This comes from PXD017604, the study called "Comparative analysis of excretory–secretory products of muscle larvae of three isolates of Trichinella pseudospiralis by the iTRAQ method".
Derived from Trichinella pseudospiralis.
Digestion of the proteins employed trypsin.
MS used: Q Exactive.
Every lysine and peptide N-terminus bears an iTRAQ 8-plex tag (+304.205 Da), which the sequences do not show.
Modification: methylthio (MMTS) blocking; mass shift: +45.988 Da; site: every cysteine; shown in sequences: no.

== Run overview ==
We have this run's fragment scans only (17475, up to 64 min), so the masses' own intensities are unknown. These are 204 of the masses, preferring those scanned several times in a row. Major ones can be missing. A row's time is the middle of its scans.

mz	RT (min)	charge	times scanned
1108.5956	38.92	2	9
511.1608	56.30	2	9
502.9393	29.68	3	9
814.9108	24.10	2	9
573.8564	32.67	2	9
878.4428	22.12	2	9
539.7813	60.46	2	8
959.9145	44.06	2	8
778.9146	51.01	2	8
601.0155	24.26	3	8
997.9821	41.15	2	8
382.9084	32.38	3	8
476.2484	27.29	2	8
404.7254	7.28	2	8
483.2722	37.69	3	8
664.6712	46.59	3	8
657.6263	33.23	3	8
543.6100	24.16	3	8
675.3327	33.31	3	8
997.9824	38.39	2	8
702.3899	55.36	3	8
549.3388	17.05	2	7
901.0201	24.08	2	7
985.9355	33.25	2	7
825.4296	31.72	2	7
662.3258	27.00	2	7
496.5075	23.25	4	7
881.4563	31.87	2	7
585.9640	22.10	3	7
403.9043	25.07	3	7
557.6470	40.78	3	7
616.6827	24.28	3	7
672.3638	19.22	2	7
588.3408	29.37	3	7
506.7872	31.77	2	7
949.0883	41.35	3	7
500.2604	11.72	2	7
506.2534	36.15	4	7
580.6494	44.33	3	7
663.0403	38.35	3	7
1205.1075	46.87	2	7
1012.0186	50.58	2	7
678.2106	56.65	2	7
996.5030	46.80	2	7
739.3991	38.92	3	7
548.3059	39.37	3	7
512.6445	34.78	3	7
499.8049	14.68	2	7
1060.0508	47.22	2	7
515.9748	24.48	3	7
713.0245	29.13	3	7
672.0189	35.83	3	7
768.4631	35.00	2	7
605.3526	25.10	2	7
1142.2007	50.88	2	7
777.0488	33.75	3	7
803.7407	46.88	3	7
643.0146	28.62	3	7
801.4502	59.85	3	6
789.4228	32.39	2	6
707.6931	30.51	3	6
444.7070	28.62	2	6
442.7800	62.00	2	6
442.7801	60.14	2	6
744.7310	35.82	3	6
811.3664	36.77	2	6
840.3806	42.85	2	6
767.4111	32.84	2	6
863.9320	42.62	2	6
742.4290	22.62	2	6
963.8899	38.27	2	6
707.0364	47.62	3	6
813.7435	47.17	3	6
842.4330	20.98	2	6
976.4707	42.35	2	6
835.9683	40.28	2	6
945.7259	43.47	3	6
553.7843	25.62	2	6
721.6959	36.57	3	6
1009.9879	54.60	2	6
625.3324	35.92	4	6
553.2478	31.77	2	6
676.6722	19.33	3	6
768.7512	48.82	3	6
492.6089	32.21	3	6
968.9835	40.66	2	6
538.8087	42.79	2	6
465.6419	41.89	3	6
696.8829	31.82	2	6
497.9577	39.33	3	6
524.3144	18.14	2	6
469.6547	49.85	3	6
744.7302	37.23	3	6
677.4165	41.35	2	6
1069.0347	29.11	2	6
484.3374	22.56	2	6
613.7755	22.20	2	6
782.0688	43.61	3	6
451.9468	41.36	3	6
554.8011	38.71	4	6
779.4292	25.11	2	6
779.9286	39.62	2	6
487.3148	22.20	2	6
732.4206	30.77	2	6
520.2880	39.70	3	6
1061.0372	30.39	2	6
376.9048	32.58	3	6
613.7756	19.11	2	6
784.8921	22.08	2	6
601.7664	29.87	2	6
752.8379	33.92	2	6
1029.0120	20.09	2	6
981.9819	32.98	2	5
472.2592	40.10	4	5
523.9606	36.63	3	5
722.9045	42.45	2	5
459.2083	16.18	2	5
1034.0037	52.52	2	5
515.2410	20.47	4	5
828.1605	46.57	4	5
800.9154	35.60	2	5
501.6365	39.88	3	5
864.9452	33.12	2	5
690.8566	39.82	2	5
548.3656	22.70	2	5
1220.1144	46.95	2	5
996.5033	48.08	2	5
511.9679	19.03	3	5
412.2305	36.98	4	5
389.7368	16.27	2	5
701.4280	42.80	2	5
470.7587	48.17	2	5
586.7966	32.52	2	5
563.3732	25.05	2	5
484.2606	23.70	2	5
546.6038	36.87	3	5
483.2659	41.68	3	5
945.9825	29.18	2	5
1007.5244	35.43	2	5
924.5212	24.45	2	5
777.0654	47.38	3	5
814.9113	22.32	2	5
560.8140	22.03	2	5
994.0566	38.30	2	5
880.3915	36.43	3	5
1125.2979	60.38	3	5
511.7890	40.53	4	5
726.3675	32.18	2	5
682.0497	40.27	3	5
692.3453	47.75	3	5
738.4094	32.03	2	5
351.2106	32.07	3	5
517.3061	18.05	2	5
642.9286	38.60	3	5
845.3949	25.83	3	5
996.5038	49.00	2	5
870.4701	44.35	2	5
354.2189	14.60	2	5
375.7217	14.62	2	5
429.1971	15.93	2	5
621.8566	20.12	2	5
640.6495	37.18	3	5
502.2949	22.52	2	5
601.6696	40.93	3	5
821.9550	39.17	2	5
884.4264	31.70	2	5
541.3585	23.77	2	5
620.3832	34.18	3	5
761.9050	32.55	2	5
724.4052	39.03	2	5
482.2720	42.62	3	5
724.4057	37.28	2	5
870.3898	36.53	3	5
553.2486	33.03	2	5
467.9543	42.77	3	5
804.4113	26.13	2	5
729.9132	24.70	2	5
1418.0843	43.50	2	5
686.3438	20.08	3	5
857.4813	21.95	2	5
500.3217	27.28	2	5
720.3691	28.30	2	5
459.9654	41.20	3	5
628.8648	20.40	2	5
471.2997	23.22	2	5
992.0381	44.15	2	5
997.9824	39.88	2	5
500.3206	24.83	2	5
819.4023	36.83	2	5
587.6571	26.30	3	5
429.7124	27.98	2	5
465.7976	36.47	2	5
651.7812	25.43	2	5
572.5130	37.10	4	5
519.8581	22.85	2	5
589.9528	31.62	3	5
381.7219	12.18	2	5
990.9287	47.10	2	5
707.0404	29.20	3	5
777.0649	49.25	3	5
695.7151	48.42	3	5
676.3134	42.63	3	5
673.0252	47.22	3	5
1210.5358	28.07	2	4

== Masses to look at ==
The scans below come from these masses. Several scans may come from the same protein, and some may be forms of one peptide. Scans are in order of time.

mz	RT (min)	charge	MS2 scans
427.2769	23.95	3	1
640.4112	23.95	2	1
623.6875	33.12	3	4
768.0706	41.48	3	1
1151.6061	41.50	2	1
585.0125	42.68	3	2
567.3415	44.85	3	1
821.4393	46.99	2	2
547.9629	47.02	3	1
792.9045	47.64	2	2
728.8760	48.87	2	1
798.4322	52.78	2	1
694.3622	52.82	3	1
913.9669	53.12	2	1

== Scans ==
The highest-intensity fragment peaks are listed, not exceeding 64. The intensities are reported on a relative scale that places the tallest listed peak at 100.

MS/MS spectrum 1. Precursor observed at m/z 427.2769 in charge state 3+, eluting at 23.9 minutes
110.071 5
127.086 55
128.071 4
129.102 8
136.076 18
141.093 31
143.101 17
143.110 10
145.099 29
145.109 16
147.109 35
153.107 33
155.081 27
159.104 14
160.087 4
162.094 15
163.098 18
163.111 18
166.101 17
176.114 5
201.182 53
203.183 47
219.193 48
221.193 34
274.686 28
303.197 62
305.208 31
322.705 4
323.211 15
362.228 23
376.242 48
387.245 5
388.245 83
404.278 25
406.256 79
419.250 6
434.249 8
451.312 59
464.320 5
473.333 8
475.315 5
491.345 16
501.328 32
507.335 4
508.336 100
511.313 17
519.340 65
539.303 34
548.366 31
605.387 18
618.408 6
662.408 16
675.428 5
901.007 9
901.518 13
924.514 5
Peptide matches:
#1 TIVGPGK (99%)
Source protein: Fructose-bisphosphate aldolase (aldo-1, A0A0V1EJJ9)
Explained peaks: {"y2": 508.336, "b1": 406.256, "b2": 519.340, "y3^2": 303.197, "y1": 451.312, "b2-H2O": 501.328, "whole tag": 305.208, "y3": 605.387, "a2": 491.345, "y4": 662.408, "b3": 618.408, "b4": 675.428}

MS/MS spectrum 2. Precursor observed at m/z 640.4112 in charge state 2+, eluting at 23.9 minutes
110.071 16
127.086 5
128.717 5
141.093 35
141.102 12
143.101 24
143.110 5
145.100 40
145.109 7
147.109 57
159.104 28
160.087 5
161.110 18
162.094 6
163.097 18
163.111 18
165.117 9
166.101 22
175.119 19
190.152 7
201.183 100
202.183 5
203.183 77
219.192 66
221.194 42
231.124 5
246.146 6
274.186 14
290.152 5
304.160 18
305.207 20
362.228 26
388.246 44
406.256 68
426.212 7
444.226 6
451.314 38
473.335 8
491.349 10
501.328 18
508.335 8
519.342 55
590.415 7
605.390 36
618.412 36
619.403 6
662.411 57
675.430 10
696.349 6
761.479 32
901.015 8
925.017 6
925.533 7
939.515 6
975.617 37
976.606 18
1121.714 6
Same neutral mass as scan 1, in a different charge state and at about the same time. Shared peaks include scan 1's b1, b2, b3, b4, y1, y2, y3 and y4.
Peptide matches:
#1 TIVGPGK (99%)
Source protein: Fructose-bisphosphate aldolase (aldo-1, A0A0V1EJJ9)
Explained peaks: {"b1": 406.256, "y4": 662.411, "b2": 519.342, "y1": 451.314, "b3": 618.412, "y3": 605.390, "y5": 761.479, "b2-H2O": 501.328, "b4": 675.430, "a2": 491.349, "y2": 508.335, "a3": 590.415}

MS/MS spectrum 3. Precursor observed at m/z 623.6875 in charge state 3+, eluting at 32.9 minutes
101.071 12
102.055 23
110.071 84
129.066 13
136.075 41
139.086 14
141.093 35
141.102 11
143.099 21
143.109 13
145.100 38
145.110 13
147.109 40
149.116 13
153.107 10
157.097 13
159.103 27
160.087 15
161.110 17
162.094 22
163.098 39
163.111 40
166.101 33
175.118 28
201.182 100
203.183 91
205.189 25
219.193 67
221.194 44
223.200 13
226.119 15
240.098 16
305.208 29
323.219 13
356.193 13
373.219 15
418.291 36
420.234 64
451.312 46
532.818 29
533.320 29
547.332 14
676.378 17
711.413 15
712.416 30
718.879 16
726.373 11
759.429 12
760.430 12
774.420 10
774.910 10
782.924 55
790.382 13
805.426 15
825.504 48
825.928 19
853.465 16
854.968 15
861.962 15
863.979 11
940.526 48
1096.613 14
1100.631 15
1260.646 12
Peptide matches:
#1 LEEELRDTQK (90%)
Source protein: Tropomyosin (Q8WR63)
Explained peaks: {"y1": 451.312, "b1": 418.291, "whole tag": 305.208, "y6^2 isotope": 533.320, "y6^2": 532.818, "imm(E)": 102.055, "b3": 676.378, "b4": 805.426, "b2": 547.332, "y9^2": 726.373}

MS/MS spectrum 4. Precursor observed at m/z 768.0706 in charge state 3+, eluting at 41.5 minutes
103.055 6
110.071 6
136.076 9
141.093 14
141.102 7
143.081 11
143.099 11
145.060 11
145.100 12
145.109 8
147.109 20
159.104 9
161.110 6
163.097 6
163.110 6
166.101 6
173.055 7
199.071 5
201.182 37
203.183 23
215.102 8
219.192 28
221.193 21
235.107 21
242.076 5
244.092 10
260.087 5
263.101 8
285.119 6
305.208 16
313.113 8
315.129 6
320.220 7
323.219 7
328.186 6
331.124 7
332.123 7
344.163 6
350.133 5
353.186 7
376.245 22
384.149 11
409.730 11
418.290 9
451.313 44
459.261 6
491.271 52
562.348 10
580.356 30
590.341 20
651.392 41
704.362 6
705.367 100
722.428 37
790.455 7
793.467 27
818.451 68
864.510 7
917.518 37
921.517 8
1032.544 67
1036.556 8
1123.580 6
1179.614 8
Peptide matches:
#1 ADVDLVDFSN[+0.9840]GAAAAEK (90%)
Source protein: Leukocyte elastase inhibitor C (Serpinb1c, A0A0V1JI71)
Explained peaks: {"b4": 705.367, "b5": 818.451, "b7": 1032.544, "b2": 491.271, "y1": 451.313, "y3": 651.392, "y4": 722.428, "b6": 917.518, "y2": 580.356, "y5": 793.467, "b1": 376.245, "internal FS": 235.107, "b3": 590.341, "whole tag": 305.208, "internal N[+0.9840]G-CO": 145.060, "internal AA": 143.081, "internal N[+0.9840]GA": 244.092, "a3": 562.348, "internal DF": 263.101, "y8": 1036.556, "y7": 921.517, "internal DV": 215.102, "b8": 1179.614, "y6": 864.510, "internal N[+0.9840]G": 173.055, "internal SN[+0.9840]GA": 331.124, "internal DFS-H2O": 332.123, "a5": 790.455, "y9": 1123.580, "internal N[+0.9840]GAA": 315.129, "internal VDL": 328.186, "internal DFS": 350.133, "internal SN[+0.9840]G": 260.087, "internal SN[+0.9840]G-H2O": 242.076}

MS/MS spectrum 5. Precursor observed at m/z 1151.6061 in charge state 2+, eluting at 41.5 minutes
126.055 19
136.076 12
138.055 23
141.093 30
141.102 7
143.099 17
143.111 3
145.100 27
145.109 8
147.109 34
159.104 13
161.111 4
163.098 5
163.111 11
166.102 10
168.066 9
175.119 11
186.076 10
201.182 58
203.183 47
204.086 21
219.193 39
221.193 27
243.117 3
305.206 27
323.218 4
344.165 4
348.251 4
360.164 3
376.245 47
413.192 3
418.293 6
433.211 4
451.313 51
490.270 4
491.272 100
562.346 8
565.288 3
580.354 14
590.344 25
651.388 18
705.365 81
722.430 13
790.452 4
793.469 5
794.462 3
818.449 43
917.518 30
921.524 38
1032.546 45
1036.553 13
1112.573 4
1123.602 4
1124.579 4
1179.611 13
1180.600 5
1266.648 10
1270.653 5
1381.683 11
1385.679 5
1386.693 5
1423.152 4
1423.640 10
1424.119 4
The same neutral mass as scan 4, at another charge and at about the same time. Recurring here: that scan's y1, y2, y3, y4, y5, y7, y8 and y9.
Peptide matches:
#1 ADVDLVDFSN[+0.9840]GAAAAEK (99%)
Source protein: Leukocyte elastase inhibitor C (Serpinb1c, A0A0V1JI71)
Explained peaks: {"b2": 491.272, "b4": 705.365, "y1": 451.313, "b1": 376.245, "b7": 1032.546, "b5": 818.449, "y7": 921.524, "b6": 917.518, "b3": 590.344, "y3": 651.388, "y2": 580.354, "y4": 722.430, "b8": 1179.611, "y8": 1036.553, "b10": 1381.683, "b9": 1266.648, "a3": 562.346, "y11 isotope": 1386.693, "y10": 1270.653, "y5": 793.469, "y11": 1385.679, "a5": 790.452, "y9": 1123.602, "a1": 348.251}

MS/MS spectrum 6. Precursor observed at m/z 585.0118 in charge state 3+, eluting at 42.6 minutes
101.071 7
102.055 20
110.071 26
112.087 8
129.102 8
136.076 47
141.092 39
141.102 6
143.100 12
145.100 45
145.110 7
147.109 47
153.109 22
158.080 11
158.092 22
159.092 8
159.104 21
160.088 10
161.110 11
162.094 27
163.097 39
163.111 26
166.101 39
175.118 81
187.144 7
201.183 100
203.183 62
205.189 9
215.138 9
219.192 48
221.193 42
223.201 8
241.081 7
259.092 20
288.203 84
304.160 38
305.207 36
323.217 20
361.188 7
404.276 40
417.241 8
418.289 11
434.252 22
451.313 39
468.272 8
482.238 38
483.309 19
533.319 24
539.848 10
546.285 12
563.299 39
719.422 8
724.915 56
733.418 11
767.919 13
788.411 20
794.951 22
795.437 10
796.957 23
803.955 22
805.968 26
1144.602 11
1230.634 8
Peptide matches:
#1 VEKLEEELR (99%)
Source protein: Tropomyosin (Q8WR63)
Explained peaks: {"y2": 288.203, "y1": 175.118, "b7-NH3^2": 724.915, "b1": 404.276, "b2": 533.319, "y1-NH3": 158.092, "imm(E)": 102.055, "y6": 788.411, "b3^2": 483.309, "y4": 546.285, "b7^2": 733.418, "b4^2": 539.848, "imm(R-NH3)": 112.087, "y3": 417.241}

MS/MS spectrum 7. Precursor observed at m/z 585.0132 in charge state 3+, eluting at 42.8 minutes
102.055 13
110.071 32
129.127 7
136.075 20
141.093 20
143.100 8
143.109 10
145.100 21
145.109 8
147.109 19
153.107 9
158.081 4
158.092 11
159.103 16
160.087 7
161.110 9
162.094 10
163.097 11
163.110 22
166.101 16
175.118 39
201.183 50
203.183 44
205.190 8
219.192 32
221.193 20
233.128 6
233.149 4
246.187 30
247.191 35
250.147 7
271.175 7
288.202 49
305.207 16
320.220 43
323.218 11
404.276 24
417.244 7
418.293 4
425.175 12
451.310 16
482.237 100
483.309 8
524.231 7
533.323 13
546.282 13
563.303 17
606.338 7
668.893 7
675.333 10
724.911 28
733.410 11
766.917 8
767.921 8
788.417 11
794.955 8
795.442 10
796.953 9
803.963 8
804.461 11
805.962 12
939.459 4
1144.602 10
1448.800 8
Same precursor as scan 6 and at about the same time. Shared peaks include that scan's b2, b3^2, b7^2, y1, y2, y3, y4 and y6.
Peptide matches:
#1 VEKLEEELR (99%)
Source protein: Tropomyosin (Q8WR63)
Explained peaks: {"y2": 288.202, "y1": 175.118, "b7-NH3^2": 724.911, "b1": 404.276, "y4": 546.282, "imm(E)": 102.055, "b2": 533.323, "y1-NH3": 158.092, "b7^2": 733.410, "y6": 788.417, "y5": 675.333, "b7-NH3": 1448.800, "b3^2": 483.309, "y2-NH3": 271.175, "y3": 417.244, "b6^2": 668.893}

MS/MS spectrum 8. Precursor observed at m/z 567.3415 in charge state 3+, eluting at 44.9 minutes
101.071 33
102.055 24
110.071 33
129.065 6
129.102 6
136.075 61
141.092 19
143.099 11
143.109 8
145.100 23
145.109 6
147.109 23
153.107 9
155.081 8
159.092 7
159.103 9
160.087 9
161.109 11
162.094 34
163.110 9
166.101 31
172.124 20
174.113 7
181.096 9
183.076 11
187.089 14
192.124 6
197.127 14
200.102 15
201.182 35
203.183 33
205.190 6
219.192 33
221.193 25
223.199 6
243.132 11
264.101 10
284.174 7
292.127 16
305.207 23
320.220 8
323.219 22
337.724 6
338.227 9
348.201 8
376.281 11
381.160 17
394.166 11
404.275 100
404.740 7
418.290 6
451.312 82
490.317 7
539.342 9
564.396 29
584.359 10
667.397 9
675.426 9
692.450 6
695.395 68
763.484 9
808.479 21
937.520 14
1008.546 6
Peptide matches:
#1 VYQLEAQLK (99%)
Source protein: Tropomyosin (Q8WR63)
Explained peaks: {"b1": 404.275, "y1": 451.312, "b3": 695.395, "imm(Y)": 136.075, "imm(Q)": 101.071, "y2": 564.396, "imm(E)": 102.055, "whole tag": 305.207, "b4": 808.479, "b5": 937.520, "a1": 376.281, "a3": 667.397, "y4": 763.484, "a2": 539.342, "y3-NH3": 675.426, "y3": 692.450, "b6": 1008.546}

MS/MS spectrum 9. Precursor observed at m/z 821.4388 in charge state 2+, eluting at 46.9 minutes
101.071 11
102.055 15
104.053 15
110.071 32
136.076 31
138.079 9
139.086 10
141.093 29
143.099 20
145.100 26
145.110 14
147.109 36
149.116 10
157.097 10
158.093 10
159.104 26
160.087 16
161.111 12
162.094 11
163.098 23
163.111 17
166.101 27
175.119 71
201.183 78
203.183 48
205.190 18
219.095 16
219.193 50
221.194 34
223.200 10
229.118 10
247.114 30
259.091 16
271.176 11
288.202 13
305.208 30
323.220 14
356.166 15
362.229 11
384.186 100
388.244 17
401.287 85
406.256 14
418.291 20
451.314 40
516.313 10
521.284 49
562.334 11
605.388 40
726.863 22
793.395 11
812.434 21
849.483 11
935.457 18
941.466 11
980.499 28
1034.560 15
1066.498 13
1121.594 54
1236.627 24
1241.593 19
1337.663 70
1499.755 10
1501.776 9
Peptide matches:
#1 TDSGQSFVDLLR (99%)
Source protein: Fructose-bisphosphate aldolase (aldo-1, A0A0V1EJJ9)
Explained peaks: {"y3": 401.287, "y1": 175.119, "y10": 1121.594, "b2": 521.284, "y11": 1236.627, "prec-H2O^2": 812.434, "b9": 1241.593, "y9": 1034.560, "b1": 406.256, "y2": 288.202, "b5": 793.395, "y2-NH3": 271.176, "y7": 849.483, "imm(Q)": 101.071, "y1-NH3": 158.093, "y4": 516.313}

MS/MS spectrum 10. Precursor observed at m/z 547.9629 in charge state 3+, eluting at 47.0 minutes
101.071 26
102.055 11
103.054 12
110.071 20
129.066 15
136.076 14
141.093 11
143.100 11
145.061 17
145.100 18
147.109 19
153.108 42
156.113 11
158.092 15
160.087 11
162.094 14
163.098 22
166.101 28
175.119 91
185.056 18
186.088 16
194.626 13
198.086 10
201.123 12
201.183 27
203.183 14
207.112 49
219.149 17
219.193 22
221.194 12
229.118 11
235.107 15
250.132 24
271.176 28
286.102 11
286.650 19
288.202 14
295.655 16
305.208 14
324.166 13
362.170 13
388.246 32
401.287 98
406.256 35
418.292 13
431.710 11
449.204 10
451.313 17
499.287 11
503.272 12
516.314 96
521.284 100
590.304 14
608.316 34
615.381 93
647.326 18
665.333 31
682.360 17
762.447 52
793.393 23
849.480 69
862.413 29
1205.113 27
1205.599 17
The same neutral mass as scan 9, at another charge and at about the same time. Recurring here: that scan's b1, b2, b5, y1, y2, y3, y4 and y7.
Peptide matches:
#1 TDSGQSFVDLLR (99%)
Source protein: Fructose-bisphosphate aldolase (aldo-1, A0A0V1EJJ9)
Explained peaks: {"b2": 521.284, "y3": 401.287, "y4": 516.314, "y5": 615.381, "y1": 175.119, "y7": 849.480, "y6": 762.447, "internal SF-CO": 207.112, "b1": 406.256, "b3": 608.316, "b4": 665.333, "b6-H2O": 862.413, "y2-NH3": 271.176, "imm(Q)": 101.071, "b5": 793.393, "b4-H2O": 647.326, "internal SG": 145.061, "internal GQ": 186.088, "y1-NH3": 158.092, "internal SF": 235.107, "y2": 288.202, "b3-H2O": 590.304, "internal FVD": 362.170, "b2-H2O": 503.272, "internal DL-CO": 201.123, "internal DL": 229.118, "y4-NH3": 499.287, "internal SFVD": 449.204}

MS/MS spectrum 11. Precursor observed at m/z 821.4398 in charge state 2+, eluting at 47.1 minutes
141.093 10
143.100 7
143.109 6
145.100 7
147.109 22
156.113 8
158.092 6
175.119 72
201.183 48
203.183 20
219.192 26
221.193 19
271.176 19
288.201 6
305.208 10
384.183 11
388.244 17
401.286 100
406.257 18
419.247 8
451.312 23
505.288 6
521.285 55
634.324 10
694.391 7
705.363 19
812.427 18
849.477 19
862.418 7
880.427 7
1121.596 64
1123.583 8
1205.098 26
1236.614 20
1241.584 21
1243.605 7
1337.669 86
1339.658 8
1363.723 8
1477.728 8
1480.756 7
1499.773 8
The same neutral mass as scan 10, in a different charge state and at about the same time. Recurring here: scan 10's b1, b2, y1, y2, y3 and y7.
Peptide matches:
#1 TDSGQSFVDLLR (99%)
Source protein: Fructose-bisphosphate aldolase (aldo-1, A0A0V1EJJ9)
Explained peaks: {"y3": 401.286, "y1": 175.119, "y10": 1121.596, "b2": 521.285, "b9": 1241.584, "y11": 1236.614, "y2-NH3": 271.176, "y7": 849.477, "prec-H2O^2": 812.427, "b1": 406.257, "b6": 880.427, "b6-H2O": 862.418, "y1-NH3": 158.092, "y2": 288.201}

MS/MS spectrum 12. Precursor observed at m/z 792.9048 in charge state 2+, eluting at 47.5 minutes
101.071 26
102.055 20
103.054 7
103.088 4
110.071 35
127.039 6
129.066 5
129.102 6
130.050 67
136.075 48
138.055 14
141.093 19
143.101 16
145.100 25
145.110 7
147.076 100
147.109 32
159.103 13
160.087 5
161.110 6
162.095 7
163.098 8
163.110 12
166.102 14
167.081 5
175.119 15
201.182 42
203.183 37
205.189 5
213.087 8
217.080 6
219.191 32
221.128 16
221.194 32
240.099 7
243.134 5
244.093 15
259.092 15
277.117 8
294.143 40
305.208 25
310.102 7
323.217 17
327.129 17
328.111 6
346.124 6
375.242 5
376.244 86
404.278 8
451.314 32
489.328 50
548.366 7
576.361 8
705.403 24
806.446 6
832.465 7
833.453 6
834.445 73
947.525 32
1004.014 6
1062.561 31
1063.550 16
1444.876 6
Peptide matches:
#1 AISEELDQTFQ (99%)
Source protein: Tropomyosin (Q8WR63)
Explained peaks: {"y1": 147.076, "b1": 376.244, "b5": 834.445, "y1-NH3": 130.050, "b2": 489.328, "y2": 294.143, "b6": 947.525, "b7": 1062.561, "imm(Q)": 101.071, "whole tag": 305.208, "b4": 705.403, "imm(E)": 102.055, "internal EE": 259.092, "internal DQ": 244.093, "y2-NH3": 277.117, "b3": 576.361, "a3": 548.366, "internal SEE": 346.124, "internal SEE-H2O": 328.111, "a5": 806.446, "internal SE": 217.080, "internal EL": 243.134, "y1-H2O": 129.066}

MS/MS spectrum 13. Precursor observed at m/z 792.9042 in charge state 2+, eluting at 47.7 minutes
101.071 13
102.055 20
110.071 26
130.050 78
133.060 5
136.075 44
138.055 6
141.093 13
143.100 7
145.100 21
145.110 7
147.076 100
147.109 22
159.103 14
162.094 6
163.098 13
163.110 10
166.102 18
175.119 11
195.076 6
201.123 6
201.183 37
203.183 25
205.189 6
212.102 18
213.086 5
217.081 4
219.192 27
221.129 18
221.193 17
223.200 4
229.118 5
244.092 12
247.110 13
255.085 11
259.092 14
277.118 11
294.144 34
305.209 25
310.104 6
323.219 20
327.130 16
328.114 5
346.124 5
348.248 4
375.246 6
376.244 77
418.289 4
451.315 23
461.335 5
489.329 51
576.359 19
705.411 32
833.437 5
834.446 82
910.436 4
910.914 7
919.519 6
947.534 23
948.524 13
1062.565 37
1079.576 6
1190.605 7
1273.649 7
Same precursor as scan 12 and at about the same time. Shared peaks include scan 12's b2, b3, b4, b5, b6, b7, y1 and y2.
Peptide matches:
#1 AISEELDQTFQ (99%)
Source protein: Tropomyosin (Q8WR63)
Explained peaks: {"y1": 147.076, "b5": 834.446, "y1-NH3": 130.050, "b1": 376.244, "b2": 489.329, "b7": 1062.565, "y2": 294.144, "b4": 705.411, "whole tag": 305.209, "b6": 947.534, "imm(E)": 102.055, "b3": 576.359, "internal EE": 259.092, "imm(Q)": 101.071, "internal DQ": 244.092, "y2-NH3": 277.118, "b8": 1190.605, "b9-H2O": 1273.649, "internal IS": 201.123, "internal SEE": 346.124, "a2": 461.335, "internal SEE-H2O": 328.114, "internal LD": 229.118, "internal SE": 217.081, "a1": 348.248}

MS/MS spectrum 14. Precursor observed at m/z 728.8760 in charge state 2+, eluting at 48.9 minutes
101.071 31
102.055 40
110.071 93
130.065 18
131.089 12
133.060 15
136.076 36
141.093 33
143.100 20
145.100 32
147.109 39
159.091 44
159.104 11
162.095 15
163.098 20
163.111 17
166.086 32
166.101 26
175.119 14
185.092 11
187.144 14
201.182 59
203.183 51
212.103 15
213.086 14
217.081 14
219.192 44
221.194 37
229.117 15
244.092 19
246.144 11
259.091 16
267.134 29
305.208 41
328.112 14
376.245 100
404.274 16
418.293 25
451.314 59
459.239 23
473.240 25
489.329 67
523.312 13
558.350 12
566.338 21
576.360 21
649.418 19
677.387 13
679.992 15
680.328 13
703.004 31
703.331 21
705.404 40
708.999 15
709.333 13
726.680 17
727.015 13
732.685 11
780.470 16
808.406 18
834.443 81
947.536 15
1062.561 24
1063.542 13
Relative to scan 13, the neutral mass is about 128.06 Da lighter. Recurring here: that scan's b1, b2, b3, b4, b5, b6 and b7. Moved by the same mass: scan 13's y2 to 166.086 (y1 here).
Peptide matches:
#1 AISEELDQTF (99%)
Source protein: Tropomyosin (Q8WR63)
Explained peaks: {"b1": 376.245, "b5": 834.443, "b2": 489.329, "whole tag": 305.208, "b4": 705.404, "imm(E)": 102.055, "y1": 166.086, "imm(Q)": 101.071, "y2": 267.134, "b7": 1062.561, "b3": 576.360, "b6": 947.536, "b3-H2O": 558.350}

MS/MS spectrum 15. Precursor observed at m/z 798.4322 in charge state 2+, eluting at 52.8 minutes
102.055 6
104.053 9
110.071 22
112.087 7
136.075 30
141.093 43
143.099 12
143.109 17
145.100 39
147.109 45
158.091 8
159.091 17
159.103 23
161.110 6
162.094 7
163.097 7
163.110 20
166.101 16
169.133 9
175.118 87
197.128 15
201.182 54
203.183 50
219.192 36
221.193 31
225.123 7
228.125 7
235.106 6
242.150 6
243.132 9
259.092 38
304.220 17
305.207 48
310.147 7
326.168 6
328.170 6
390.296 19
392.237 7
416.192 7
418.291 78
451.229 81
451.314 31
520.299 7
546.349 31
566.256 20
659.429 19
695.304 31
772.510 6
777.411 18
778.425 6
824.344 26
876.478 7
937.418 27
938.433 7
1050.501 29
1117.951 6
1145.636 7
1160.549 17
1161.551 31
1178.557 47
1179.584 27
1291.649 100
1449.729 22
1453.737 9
Peptide matches:
#1 IQLLEEDFER (99%)
Source protein: Tropomyosin (Q8WR63)
Explained peaks: {"y1": 175.118, "y3": 451.229, "b1": 418.291, "y9": 1178.557, "b2": 546.349, "y5": 695.304, "y9-NH3": 1161.551, "y8": 1050.501, "y7": 937.418, "y6": 824.344, "y4": 566.256, "a1": 390.296, "b3": 659.429, "y9-H2O": 1160.549, "y1-NH3": 158.091, "b7": 1145.636, "imm(R-NH3)": 112.087, "imm(E)": 102.055, "b4": 772.510}

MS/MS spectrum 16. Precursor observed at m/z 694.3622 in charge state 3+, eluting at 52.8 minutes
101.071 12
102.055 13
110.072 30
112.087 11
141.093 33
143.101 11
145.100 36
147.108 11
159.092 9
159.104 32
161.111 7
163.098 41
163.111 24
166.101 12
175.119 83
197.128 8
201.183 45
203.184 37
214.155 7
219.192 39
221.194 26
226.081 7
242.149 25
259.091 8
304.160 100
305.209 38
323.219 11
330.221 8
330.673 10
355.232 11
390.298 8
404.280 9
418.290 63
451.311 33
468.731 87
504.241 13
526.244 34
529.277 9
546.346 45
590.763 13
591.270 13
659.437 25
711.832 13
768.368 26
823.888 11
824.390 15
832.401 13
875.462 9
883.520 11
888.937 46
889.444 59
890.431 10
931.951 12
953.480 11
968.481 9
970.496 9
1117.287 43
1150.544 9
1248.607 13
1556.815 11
Relative to scan 15, this peptide measures about 485.21 Da heavier. Shared peaks include that scan's b1, b2, b3 and y1.
Peptide matches:
#1 IQLLEEDFERAEER (99%)
Source protein: Tropomyosin (Q8WR63)
Explained peaks: {"y2": 304.160, "y7^2": 468.731, "y1": 175.119, "b1": 418.290, "b2": 546.346, "y8^2": 526.244, "y12^2": 768.368, "b3": 659.437, "y13-NH3^2 isotope": 824.390, "imm(E)": 102.055, "y4": 504.241, "y9^2 isotope": 591.270, "y9^2": 590.763, "y11^2": 711.832, "y13^2": 832.401, "imm(Q)": 101.071, "imm(R-NH3)": 112.087, "y13-NH3^2": 823.888, "internal QLL": 355.232, "y5^2": 330.673, "a1": 390.298}

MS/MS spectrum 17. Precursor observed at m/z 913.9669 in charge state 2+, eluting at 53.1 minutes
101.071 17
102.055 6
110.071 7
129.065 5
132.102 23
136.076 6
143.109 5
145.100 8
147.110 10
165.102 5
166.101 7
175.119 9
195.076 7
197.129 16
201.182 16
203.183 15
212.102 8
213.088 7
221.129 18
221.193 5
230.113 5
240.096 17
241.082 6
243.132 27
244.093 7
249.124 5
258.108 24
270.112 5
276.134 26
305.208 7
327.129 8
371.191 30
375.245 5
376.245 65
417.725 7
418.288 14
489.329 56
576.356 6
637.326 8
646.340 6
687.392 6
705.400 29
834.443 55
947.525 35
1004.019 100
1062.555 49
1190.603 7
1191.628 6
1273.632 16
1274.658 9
Against scan 12, this peptide measures about 242.12 Da heavier. Shared peaks include scan 12's b1, b2, b3, b4, b5, b6 and b7.
Peptide matches:
#1 AISEELDQTFQEL (99%)
Source protein: Tropomyosin (Q8WR63)
Explained peaks: {"b1": 376.245, "b2": 489.329, "b5": 834.443, "b7": 1062.555, "b6": 947.525, "y3-H2O": 371.191, "b4": 705.400, "y2-H2O": 243.132, "internal FQ": 276.134, "internal QE": 258.108, "y1": 132.102, "imm(Q)": 101.071, "internal QE-H2O": 240.096, "b9-H2O": 1273.632, "internal QT-H2O": 212.102, "y5": 637.326, "b8": 1190.603, "whole tag": 305.208, "imm(E)": 102.055, "b3": 576.356, "b4-H2O": 687.392, "internal QT": 230.113}

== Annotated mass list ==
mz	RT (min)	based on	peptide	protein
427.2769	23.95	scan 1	TIVGPGK	aldo-1
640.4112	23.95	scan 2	TIVGPGK	aldo-1
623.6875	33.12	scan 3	LEEELRDTQK	Tropomyosin (Q8WR63)
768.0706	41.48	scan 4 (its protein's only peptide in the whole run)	ADVDLVDFSN[+0.9840]GAAAAEK	Serpinb1c (rests on one peptide)
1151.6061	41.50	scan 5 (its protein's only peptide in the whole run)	ADVDLVDFSN[+0.9840]GAAAAEK	Serpinb1c (rests on one peptide)
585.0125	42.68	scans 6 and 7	VEKLEEELR	Tropomyosin (Q8WR63)
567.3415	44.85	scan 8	VYQLEAQLK	Tropomyosin (Q8WR63)
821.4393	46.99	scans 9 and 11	TDSGQSFVDLLR	aldo-1
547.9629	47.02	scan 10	TDSGQSFVDLLR	aldo-1
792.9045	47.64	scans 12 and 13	AISEELDQTFQ	Tropomyosin (Q8WR63)
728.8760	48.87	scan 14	AISEELDQTF	Tropomyosin (Q8WR63)
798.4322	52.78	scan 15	IQLLEEDFER	Tropomyosin (Q8WR63)
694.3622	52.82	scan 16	IQLLEEDFERAEER	Tropomyosin (Q8WR63)
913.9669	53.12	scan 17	AISEELDQTFQEL	Tropomyosin (Q8WR63)

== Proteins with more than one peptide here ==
- Scans 1, 2, 9, 10 and 11: 2 peptides of Fructose-bisphosphate aldolase (aldo-1, A0A0V1EJJ9). These scans cover residues 37-43 and 103-114 of its 378 residues.
- Scans 3, 6, 7, 8, 12, 13, 14, 15, 16 and 17: 8 peptides of Tropomyosin (Q8WR63). These scans cover residues 36-48, 92-105, 141-149 and 269-281 of its 284 residues.